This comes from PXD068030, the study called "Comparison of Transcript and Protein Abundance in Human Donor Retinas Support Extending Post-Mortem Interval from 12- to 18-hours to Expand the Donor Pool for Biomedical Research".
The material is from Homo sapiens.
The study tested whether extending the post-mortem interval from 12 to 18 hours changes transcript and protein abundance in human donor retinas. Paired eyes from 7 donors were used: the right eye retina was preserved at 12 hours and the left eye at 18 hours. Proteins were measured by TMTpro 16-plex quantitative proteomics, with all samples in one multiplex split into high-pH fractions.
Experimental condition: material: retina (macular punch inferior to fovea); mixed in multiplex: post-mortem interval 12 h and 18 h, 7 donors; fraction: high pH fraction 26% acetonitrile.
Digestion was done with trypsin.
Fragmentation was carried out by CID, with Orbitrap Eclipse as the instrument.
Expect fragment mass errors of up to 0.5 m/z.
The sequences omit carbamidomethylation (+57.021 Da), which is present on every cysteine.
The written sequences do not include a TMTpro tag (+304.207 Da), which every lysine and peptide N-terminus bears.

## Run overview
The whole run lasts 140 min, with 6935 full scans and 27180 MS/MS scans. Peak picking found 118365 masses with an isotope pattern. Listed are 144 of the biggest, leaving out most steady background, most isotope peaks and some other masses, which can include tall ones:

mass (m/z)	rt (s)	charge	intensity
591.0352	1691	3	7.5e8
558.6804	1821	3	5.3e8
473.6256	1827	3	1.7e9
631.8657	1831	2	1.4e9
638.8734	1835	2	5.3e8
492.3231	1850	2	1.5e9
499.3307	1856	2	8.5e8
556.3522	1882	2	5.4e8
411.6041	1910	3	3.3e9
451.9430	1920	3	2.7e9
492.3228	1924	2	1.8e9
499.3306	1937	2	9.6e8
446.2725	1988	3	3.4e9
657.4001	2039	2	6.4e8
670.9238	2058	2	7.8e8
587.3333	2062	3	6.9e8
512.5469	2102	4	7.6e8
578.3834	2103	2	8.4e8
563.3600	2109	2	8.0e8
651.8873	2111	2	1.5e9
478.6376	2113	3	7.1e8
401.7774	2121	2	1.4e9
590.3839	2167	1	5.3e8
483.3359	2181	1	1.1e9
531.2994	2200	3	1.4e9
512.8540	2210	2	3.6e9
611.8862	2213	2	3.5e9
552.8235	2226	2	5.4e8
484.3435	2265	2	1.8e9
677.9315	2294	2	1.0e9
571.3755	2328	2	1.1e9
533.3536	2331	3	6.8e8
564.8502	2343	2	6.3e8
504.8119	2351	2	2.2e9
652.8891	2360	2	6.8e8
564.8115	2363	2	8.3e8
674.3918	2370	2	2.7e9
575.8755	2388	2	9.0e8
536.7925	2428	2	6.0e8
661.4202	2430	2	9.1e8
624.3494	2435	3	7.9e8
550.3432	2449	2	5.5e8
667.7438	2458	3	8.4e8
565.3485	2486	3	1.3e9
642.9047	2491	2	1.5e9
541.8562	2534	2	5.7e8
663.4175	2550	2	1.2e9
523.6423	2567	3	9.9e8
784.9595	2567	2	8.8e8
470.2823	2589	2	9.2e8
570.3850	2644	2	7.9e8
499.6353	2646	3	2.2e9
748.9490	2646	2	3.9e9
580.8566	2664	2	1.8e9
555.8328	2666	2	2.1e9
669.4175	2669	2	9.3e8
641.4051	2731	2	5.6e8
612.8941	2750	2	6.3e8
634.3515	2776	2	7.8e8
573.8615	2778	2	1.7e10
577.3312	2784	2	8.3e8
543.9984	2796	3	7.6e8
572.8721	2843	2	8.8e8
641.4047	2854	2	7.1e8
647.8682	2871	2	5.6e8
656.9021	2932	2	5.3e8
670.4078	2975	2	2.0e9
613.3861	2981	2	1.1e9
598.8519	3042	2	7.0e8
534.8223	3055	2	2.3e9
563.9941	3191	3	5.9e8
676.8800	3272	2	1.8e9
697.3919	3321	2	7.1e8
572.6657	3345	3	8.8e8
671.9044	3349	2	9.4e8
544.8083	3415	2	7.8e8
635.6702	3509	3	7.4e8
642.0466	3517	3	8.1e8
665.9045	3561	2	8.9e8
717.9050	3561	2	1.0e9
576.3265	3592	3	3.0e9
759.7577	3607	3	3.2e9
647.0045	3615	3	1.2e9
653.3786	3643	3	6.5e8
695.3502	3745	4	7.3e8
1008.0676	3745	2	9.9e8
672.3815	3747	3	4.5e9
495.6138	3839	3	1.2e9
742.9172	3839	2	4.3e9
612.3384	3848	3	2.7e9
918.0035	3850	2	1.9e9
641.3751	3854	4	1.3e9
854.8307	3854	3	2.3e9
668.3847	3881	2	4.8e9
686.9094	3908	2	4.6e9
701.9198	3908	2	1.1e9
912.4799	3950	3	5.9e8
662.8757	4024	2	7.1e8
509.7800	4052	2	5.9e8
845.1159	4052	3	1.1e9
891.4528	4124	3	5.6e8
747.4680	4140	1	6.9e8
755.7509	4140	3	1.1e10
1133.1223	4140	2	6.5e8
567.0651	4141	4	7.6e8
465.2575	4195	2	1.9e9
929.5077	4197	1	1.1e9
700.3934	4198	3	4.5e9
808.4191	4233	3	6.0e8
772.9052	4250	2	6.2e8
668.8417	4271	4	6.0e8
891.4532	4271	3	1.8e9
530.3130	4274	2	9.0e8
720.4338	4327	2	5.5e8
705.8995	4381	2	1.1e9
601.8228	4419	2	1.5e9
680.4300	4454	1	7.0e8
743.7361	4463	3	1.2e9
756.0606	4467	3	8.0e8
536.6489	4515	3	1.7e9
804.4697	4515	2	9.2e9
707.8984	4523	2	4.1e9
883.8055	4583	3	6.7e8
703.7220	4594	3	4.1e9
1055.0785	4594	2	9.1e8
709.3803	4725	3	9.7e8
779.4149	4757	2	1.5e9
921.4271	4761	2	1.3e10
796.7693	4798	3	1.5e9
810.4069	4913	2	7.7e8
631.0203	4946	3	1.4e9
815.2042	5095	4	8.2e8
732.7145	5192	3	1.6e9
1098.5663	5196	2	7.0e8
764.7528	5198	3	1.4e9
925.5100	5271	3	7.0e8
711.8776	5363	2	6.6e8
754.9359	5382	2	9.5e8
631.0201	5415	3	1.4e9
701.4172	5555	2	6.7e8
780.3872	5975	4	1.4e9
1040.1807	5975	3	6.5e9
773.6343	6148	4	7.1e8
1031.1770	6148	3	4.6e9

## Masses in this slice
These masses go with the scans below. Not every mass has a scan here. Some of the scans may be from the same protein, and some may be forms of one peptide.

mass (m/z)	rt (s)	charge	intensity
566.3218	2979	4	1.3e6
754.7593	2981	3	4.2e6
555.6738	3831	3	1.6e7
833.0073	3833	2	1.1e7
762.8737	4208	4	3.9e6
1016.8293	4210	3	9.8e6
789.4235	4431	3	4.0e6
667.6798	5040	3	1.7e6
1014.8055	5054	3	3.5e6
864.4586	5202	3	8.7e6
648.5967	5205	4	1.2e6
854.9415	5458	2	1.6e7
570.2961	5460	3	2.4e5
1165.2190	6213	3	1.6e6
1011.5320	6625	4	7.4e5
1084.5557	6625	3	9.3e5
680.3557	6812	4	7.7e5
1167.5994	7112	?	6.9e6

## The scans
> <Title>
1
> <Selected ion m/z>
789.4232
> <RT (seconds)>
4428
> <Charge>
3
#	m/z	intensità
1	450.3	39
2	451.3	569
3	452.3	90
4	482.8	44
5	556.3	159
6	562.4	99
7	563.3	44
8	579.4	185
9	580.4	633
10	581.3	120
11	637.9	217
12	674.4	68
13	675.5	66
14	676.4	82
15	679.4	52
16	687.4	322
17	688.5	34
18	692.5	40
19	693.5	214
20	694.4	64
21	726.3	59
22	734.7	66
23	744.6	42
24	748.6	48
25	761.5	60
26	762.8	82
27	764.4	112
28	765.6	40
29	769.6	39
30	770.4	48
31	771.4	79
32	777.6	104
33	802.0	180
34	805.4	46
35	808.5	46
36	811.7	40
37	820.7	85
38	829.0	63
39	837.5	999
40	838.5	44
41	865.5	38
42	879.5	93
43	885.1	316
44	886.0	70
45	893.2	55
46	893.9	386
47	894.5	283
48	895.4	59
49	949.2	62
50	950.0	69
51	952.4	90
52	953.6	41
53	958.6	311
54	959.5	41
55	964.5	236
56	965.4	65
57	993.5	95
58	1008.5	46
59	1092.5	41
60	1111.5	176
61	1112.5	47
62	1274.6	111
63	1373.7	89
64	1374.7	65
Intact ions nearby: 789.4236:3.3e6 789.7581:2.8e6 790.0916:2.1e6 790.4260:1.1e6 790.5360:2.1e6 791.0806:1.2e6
Match: M[Oxidation]QVEGVFYVNDALEK
Match probability: 99%
Ion assignments: y1 451.3; y2 580.4; y3 693.5; y4 764.4; y5 879.5; y6 993.5; y7 1092.5; b3 679.4; b4 808.5; b5 865.5; b6 964.5; b7 1111.5; b7²⁺ 556.3; b8 1274.6; b8²⁺ 637.9; b9 1373.7; b9²⁺ 687.4; b11²⁺ 802.0; b12²⁺ 837.5; y3-NH3 676.4; y2-H2O or b2-H2O 562.4; b13-H2O²⁺ or y13-H2O²⁺ 885.1; b13²⁺ or y13²⁺ 893.9; y2+i 581.3; y3+i 694.4; y4+i 765.6; b6+i 965.4; b7+i 1112.5; b9+i 1374.7

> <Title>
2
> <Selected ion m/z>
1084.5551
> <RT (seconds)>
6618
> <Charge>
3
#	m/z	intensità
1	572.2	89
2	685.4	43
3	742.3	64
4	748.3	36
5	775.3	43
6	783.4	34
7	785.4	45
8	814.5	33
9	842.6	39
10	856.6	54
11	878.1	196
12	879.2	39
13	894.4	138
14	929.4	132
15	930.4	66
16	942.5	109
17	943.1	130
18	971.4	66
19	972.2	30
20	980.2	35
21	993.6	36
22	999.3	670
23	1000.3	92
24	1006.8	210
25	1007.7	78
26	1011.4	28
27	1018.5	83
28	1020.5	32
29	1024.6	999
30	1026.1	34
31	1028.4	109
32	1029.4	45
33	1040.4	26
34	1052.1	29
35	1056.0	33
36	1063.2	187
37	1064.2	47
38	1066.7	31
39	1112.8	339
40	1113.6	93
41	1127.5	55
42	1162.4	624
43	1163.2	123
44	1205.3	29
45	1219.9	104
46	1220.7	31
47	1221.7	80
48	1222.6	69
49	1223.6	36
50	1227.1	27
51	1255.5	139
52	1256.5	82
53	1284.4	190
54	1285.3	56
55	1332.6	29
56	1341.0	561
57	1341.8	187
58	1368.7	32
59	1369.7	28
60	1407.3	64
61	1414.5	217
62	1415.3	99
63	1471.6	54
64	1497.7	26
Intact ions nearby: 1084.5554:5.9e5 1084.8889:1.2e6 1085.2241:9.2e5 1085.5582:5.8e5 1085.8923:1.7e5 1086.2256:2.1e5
Match: GLPQLGTLGAGNHYAEIQVVDEIFNEY
Match probability: 99%
Ion assignments: y4 572.2; y5 685.4; y6 814.5; y7 929.4; y8 1028.4; y9 1127.5; y10 1255.5; y11 1368.7; y12 1497.7; y17²⁺ 1020.5; y18²⁺ 1056.0; b15²⁺ 878.1; b16²⁺ 942.5; b17²⁺ 999.3; b18²⁺ 1063.2; b19²⁺ 1112.8; b20²⁺ 1162.4; b22²⁺ 1284.4; b24²⁺ 1414.5; b8-H2O 1066.7; b21²⁺ or y22²⁺ 1219.9; b23²⁺ or y24²⁺ 1341.0; y7+i 930.4; y8+i 1029.4; y10+i 1256.5; y11+i 1369.7

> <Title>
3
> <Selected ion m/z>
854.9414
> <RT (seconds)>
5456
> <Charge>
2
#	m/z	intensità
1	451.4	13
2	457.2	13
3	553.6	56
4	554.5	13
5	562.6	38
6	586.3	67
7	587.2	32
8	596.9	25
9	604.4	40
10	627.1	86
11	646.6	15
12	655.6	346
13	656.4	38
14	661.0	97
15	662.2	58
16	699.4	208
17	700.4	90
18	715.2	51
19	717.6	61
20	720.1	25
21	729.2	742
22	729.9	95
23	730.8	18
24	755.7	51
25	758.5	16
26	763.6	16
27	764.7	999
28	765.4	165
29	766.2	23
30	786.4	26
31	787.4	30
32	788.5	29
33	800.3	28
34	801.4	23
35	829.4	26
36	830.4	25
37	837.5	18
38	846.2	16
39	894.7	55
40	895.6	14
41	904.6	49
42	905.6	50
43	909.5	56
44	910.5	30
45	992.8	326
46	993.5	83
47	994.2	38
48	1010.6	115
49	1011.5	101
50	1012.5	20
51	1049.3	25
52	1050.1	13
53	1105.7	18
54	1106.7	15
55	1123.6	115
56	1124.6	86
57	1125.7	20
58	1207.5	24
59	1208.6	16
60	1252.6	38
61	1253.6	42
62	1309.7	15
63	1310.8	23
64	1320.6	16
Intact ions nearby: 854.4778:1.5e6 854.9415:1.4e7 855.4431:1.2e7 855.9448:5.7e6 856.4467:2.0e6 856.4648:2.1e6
Match: SSGYPLTIEGFAY
Match probability: 99%
Ion assignments: y4 457.2; y5 586.3; y7 800.3; b6 909.5; b8 1123.6; b9 1252.6; b10 1309.7; y6 or b4 699.4; b7-NH3 or y9-NH3 993.5; y9 or b7 1010.6; y5+i 587.2; b6+i 910.5; b8+i 1124.6

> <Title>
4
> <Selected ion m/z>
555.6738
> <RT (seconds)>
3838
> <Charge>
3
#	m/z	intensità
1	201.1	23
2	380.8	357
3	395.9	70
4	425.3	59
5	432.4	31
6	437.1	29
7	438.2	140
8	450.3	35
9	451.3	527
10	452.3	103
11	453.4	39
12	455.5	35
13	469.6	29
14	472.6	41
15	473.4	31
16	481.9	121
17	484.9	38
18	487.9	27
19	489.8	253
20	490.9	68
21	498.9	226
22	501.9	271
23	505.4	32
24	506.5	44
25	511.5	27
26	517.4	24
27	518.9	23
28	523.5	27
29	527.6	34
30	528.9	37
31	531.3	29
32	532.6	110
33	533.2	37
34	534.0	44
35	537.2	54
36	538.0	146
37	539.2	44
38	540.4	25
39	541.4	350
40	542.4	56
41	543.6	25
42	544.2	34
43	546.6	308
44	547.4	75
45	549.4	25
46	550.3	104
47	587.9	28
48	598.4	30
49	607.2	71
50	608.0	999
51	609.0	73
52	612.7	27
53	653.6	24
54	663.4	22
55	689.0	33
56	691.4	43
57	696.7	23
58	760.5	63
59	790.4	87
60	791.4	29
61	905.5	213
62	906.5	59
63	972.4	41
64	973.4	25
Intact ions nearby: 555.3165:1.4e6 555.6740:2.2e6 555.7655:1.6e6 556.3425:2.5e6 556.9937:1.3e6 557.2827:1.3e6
Match: EGSIVDPLVK
Match probability: 99%
Ion assignments: y1 451.3; y2 550.3; y3 663.4; y4 760.5; y4²⁺ 380.8; y5²⁺ 438.2; y6²⁺ 487.9; y8²⁺ 587.9; b4 691.4; b5 790.4; b6 905.5; b7²⁺ 501.9; b9²⁺ 608.0; y1+i 452.3; b5+i 791.4; b6+i 906.5

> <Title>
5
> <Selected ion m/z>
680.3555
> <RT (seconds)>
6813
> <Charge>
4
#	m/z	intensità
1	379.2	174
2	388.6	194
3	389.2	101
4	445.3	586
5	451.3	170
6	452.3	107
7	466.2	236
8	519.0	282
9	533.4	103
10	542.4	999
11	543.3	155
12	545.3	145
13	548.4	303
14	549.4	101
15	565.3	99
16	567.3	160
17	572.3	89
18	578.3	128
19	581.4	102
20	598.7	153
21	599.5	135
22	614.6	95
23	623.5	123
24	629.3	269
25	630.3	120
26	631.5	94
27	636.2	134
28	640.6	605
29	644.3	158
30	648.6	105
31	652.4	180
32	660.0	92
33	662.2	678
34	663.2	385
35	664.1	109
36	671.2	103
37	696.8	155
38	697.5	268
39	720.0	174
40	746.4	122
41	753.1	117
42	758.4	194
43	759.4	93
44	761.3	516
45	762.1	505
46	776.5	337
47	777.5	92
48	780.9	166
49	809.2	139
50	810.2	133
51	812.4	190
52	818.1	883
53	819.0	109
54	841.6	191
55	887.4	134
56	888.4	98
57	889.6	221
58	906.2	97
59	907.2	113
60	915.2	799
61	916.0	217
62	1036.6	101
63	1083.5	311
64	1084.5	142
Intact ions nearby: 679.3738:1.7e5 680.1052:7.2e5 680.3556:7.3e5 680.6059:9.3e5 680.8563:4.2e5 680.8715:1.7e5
Match: SGVEVLFNELEIPVEEYSFGR via the M+1 peak
Match probability: 99%
Ion assignments: y3 379.2; y4 466.2; y5 629.3; y6 758.4; y7 887.4; y9 1083.5; y9²⁺ 542.4; y12²⁺ 720.0; y14²⁺ 841.6; y15²⁺ 915.2; b3 548.4; b5 776.5; b6 889.6; b7 1036.6; b11²⁺ 761.3; b12²⁺ 818.1; b3+i 549.4; y5+i 630.3; y6+i 759.4; b5+i 777.5; y7+i 888.4; y9+i 1084.5

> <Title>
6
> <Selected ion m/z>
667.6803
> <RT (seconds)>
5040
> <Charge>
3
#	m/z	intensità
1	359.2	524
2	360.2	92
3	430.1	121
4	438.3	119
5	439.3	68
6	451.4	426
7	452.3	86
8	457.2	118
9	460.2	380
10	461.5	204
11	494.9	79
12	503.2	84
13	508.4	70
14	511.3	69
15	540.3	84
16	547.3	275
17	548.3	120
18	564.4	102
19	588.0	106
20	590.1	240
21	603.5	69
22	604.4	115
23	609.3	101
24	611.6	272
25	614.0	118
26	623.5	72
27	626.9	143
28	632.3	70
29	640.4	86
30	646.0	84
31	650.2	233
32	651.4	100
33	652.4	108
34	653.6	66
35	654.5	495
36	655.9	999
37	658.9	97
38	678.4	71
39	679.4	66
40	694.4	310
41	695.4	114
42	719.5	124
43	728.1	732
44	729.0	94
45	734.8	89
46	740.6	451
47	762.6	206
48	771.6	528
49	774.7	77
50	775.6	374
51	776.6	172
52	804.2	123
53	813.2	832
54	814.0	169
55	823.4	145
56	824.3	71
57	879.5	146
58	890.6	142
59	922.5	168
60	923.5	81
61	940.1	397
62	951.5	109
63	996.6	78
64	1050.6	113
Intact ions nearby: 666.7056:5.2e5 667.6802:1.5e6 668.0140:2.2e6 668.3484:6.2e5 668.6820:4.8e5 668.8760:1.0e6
Match: LEDIFQQEFSTPSR
Match probability: 99%
Ion assignments: y3 359.2; y4 460.2; y5 547.3; y6 694.4; y7 823.4; y8 951.5; y9²⁺ 540.3; y10²⁺ 614.0; b4 775.6; b5 922.5; b6 1050.6; b7²⁺ 590.1; b8²⁺ 654.5; b10²⁺ 771.6; b10-H2O²⁺ 762.6; b11-H2O²⁺ 813.2; y12²⁺ or b9²⁺ 728.1; y3+i 360.2; y5+i 548.3; y6+i 695.4; b4+i 776.6; y7+i 824.3; b5+i 923.5

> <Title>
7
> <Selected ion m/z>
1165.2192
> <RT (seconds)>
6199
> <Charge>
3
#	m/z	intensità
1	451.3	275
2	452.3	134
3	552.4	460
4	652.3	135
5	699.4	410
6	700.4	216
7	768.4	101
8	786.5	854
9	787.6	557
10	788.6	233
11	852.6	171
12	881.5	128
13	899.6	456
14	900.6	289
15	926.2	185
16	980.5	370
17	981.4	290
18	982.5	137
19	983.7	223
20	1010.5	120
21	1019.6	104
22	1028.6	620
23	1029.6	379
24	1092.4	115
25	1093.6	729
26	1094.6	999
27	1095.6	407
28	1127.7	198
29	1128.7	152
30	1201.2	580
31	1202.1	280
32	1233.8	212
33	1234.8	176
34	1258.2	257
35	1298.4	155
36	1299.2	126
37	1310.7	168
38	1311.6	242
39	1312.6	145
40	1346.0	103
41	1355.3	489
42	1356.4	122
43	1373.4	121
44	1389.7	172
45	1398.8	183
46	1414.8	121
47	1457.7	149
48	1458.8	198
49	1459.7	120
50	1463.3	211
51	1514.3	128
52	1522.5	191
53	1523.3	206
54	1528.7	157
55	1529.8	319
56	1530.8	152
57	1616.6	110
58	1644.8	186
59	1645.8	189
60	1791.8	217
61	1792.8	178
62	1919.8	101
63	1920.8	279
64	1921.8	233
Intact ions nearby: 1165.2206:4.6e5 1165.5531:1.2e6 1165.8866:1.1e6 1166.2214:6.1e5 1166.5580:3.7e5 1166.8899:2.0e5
Match: FAENDVIGCFADFECGN[Deamidated]DVELSFTK
Match probability: 80%
Ion assignments: y1 451.3; y2 552.4; y3 699.4; y4 786.5; y5 899.6; y6 1028.6; y7 1127.7; y10 1414.8; y12²⁺ 852.6; y13²⁺ 926.2; y14²⁺ 983.7; y16²⁺ 1092.4; y18²⁺ 1201.2; b3 652.3; b6 980.5; b7 1093.6; b9 1310.7; b10 1457.7; b11 1528.7; b14 1919.8; b19²⁺ 1233.8; b24²⁺ 1522.5; y4-H2O 768.4; y5-H2O or b5 881.5; y3+i 700.4; y4+i 787.6; y5+i 900.6; b6+i 981.4; y6+i 1029.6; y7+i 1128.7

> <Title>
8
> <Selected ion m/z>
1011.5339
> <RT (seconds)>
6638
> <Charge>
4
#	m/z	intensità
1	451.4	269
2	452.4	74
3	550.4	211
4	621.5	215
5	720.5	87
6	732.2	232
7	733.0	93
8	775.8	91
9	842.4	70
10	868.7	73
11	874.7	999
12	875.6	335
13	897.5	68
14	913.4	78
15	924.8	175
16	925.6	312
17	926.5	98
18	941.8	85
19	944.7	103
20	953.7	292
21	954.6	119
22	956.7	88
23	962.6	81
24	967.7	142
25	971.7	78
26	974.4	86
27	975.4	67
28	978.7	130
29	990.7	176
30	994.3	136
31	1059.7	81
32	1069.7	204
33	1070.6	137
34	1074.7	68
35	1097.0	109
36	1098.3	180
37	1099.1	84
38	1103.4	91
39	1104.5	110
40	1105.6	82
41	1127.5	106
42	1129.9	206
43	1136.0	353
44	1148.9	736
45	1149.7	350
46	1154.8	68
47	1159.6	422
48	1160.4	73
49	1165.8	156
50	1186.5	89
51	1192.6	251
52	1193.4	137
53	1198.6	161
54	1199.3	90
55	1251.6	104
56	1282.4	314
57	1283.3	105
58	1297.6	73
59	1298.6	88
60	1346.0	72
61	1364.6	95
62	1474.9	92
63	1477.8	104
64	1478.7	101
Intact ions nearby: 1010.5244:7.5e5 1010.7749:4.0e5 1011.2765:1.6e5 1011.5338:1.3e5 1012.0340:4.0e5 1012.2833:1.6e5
Match: VLEDEDVFLLEECELGTPTSPGSGSPFLVAVK
Match probability: 90%
Ion assignments: y1 451.4; y2 550.4; y3 621.5; y4 720.5; y12²⁺ 732.2; y13²⁺ 775.8; y15²⁺ 874.7; y17²⁺ 953.7; y19²⁺ 1074.7; y20²⁺ 1154.8; b7 1104.5; b8 1251.6; b9 1364.6; b10 1477.8; b12²⁺ 868.7; b16²⁺ 1098.3; b17²⁺ 1148.9; y6-H2O 962.6; y7-H2O 1059.7; y17-H2O²⁺ 944.7; b20-H2O²⁺ 1282.4; b25-H2O²⁺ 1474.9; y1+i 452.4; b7+i 1105.6; b10+i 1478.7

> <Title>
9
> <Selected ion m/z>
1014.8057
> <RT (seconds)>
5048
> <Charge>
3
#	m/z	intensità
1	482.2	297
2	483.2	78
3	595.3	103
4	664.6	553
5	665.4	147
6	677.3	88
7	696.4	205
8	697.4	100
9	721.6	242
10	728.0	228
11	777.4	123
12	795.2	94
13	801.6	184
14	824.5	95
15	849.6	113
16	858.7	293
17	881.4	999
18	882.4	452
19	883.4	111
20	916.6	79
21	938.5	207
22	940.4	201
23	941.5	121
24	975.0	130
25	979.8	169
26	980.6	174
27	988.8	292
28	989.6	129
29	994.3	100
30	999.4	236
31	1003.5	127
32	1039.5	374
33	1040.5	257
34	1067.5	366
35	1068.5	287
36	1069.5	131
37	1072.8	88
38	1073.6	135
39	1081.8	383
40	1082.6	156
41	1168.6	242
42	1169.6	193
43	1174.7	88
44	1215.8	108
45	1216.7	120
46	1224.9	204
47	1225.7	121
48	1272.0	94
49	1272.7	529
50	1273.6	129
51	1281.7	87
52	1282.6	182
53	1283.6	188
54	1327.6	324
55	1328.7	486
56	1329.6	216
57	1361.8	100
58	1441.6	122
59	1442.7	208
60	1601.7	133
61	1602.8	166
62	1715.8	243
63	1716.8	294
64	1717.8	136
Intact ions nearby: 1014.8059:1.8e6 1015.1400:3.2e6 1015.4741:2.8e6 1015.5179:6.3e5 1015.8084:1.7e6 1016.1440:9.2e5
Match: QETNYVENN[Deamidated]GFNPYWGQTLCFR
Match probability: 70%
Also possible: QETNYVEN[Deamidated]NGFNPYWGQTLCFR (confidence 20%)
Localization is not certain.
Ion assignments (best match): y3 482.2; y4 595.3; y5 696.4; y6 824.5; y7 881.4; y8 1067.5; y10 1327.6; y10²⁺ 664.6; y11 1441.6; y11²⁺ 721.6; y12²⁺ 795.2; b4 777.4; b5 940.4; b6 1039.5; b7 1168.6; b8 1282.6; b11 1601.7; b11²⁺ 801.6; b12 1715.8; b12²⁺ 858.7; b14²⁺ 988.8; b15²⁺ 1081.8; b12-H2O²⁺ 849.6; y3+i 483.2; y5+i 697.4; y7+i 882.4; b5+i 941.5; b6+i 1040.5; y8+i 1068.5; b7+i 1169.6; b12+i 1716.8

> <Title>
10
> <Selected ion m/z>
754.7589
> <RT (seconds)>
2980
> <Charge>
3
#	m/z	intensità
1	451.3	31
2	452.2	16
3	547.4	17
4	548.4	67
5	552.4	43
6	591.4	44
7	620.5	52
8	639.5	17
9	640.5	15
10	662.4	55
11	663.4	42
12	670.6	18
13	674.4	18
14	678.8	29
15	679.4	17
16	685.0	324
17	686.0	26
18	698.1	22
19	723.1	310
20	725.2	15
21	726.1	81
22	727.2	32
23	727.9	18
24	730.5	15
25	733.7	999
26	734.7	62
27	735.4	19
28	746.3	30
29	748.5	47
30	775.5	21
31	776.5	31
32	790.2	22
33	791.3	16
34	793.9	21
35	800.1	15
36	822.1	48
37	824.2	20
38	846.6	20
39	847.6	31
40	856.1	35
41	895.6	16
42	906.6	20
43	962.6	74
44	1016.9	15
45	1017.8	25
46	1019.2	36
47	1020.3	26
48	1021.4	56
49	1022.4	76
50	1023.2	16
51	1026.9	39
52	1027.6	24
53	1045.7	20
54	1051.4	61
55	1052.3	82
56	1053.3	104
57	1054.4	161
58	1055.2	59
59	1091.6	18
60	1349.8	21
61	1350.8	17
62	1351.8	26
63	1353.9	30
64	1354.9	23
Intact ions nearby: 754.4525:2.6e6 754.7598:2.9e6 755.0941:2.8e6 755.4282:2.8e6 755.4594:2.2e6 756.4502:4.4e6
Match: AEDKEWM[Oxidation]PVTK
Match probability: 90%
Ion assignments: y1 451.3; y2 552.4; y4 748.5; y5 895.6; y8²⁺ 822.1; b3 620.5; b4 1052.3; b5²⁺ 591.4; b9²⁺ 856.1; b6-H2O 1349.8; b6-H2O+i 1350.8

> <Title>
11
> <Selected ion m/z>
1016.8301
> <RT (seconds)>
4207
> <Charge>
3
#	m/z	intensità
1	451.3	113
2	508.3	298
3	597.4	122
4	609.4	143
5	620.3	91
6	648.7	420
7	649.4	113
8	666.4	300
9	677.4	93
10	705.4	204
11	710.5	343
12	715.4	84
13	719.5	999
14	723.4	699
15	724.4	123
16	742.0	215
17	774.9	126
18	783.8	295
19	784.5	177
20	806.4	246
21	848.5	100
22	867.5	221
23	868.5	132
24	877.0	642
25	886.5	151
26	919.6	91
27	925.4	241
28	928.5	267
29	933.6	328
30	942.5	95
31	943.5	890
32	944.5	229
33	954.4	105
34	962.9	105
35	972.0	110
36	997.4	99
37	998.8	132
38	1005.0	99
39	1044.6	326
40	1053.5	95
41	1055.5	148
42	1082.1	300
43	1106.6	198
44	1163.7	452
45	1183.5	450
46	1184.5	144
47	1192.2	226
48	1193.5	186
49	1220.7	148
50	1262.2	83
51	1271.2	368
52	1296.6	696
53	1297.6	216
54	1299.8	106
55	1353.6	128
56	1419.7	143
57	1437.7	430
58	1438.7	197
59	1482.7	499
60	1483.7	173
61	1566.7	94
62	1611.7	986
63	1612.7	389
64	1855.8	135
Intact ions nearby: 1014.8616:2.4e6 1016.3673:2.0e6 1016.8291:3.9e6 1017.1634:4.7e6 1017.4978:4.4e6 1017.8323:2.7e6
Match: SLDSCSTQLGEEPFSYGYGGTGK
Match probability: 99%
Ion assignments: y1 451.3; y2 508.3; y3 609.4; y4 666.4; y5 723.4; y6 886.5; y7 943.5; y8 1106.6; y9 1193.5; y9²⁺ 597.4; y11 1437.7; y11²⁺ 719.5; y12 1566.7; y12²⁺ 783.8; y13²⁺ 848.5; y14²⁺ 877.0; y15²⁺ 933.6; y16²⁺ 997.4; b3 620.3; b5 867.5; b6 954.4; b7 1055.5; b8 1183.5; b9 1296.6; b10 1353.6; b10²⁺ 677.4; b11 1482.7; b11²⁺ 742.0; b12 1611.7; b12²⁺ 806.4; b14 1855.8; b14²⁺ 928.5; b15²⁺ 972.0; b16²⁺ 1053.5; b17²⁺ 1082.1; b18²⁺ 1163.7; b19²⁺ 1192.2; b20²⁺ 1220.7; b21²⁺ 1271.2; b22²⁺ 1299.8; y4-NH3 649.4; y5-H2O 705.4; y11-H2O 1419.7; y11-H2O²⁺ 710.5; y12-H2O²⁺ 774.9; b14-H2O²⁺ 919.6; b15-H2O²⁺ 962.9; b16-H2O²⁺ 1044.6; b21-H2O²⁺ 1262.2; y7-H2O or y15-NH3²⁺ 925.4; y5+i 724.4; y7+i 944.5; b8+i 1184.5; b9+i 1297.6; y11+i 1438.7; b11+i 1483.7; b12+i 1612.7

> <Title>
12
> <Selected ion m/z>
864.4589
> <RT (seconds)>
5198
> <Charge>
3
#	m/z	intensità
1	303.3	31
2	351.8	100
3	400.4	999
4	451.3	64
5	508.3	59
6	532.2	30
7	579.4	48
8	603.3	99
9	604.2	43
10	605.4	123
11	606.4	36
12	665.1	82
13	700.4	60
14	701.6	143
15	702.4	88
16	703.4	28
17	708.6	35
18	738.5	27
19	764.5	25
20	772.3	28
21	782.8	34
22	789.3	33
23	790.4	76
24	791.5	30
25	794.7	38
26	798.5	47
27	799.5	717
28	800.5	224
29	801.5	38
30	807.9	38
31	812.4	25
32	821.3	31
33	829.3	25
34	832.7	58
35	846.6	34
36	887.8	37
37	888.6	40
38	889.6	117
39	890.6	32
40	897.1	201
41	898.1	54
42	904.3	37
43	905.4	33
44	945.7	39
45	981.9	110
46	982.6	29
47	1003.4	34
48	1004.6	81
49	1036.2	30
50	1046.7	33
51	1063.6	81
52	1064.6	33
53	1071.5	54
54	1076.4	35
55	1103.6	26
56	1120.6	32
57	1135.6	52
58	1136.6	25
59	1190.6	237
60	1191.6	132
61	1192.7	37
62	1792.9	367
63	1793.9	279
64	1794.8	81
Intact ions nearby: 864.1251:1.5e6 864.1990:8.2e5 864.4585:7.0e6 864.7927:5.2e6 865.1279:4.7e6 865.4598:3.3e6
Match: DGITVVDWPFDDGAPPPGK
Match probability: 99%
Ion assignments: y1 451.3; y2 508.3; y3 605.4; y3²⁺ 303.3; y4 702.4; y4²⁺ 351.8; y5 799.5; y5²⁺ 400.4; y9²⁺ 579.4; y11²⁺ 701.6; y12²⁺ 794.7; b5 790.4; b6 889.6; b7 1004.6; b8 1190.6; b14 1792.9; b14²⁺ 897.1; b15²⁺ 945.7; y3+i 606.4; y4+i 703.4; b5+i 791.5; y5+i 800.5; b6+i 890.6; b8+i 1191.6; b14+i 1793.9

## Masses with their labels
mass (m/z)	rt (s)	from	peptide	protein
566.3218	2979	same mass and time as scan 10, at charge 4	AEDKEWM[Oxidation]PVTK	RPS2
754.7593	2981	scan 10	AEDKEWM[Oxidation]PVTK	RPS2
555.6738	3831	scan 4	EGSIVDPLVK	PLCD4
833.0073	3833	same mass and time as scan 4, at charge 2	EGSIVDPLVK	PLCD4
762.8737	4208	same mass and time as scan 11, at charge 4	SLDSCSTQLGEEPFSYGYGGTGK	HNRNPUL1
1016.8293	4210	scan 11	SLDSCSTQLGEEPFSYGYGGTGK	HNRNPUL1
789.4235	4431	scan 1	M[Oxidation]QVEGVFYVNDALEK	RTCB
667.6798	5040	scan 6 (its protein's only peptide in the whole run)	LEDIFQQEFSTPSR	SENP3 (rests on one peptide)
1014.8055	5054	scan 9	QETNYVENN[Deamidated]GFNPYWGQTLCFR (site uncertain)	PLCD4
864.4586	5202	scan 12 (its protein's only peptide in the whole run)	DGITVVDWPFDDGAPPPGK	PTP4A3 (rests on one peptide)
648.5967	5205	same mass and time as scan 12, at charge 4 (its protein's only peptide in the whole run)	DGITVVDWPFDDGAPPPGK	PTP4A3 (rests on one peptide)
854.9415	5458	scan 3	SSGYPLTIEGFAY	HNRNPUL1
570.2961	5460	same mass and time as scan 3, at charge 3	SSGYPLTIEGFAY	HNRNPUL1
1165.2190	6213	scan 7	FAENDVIGCFADFECGN[Deamidated]DVELSFTK (uncertain)	HNRNPUL1, if the peptide is right
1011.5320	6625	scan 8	VLEDEDVFLLEECELGTPTSPGSGSPFLVAVK	ABR
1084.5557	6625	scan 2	GLPQLGTLGAGNHYAEIQVVDEIFNEY	RTCB
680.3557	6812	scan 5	SGVEVLFNELEIPVEEYSFGR via the M+1 peak	MYO1B
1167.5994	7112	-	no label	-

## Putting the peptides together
- Scans 1 and 2: 2 peptides of RNA-splicing ligase RtcB homolog (RTCB, Q9Y3I0). These scans cover residues 30-44 and 215-241 of its 505 residues.
- Scans 3 and 11: 2 peptides of Heterogeneous nuclear ribonucleoprotein U-like protein 1 (HNRNPUL1, Q9BUJ2). These scans cover residues 229-241 and 287-309 of its 856 residues. Scan 7 may belong here too.
- Scans 4 and 9: 2 peptides of 1-phosphatidylinositol 4,5-bisphosphate phosphodiesterase delta-4 (PLCD4, Q9BRC7). These scans cover residues 647-656 and 669-690 of its 762 residues.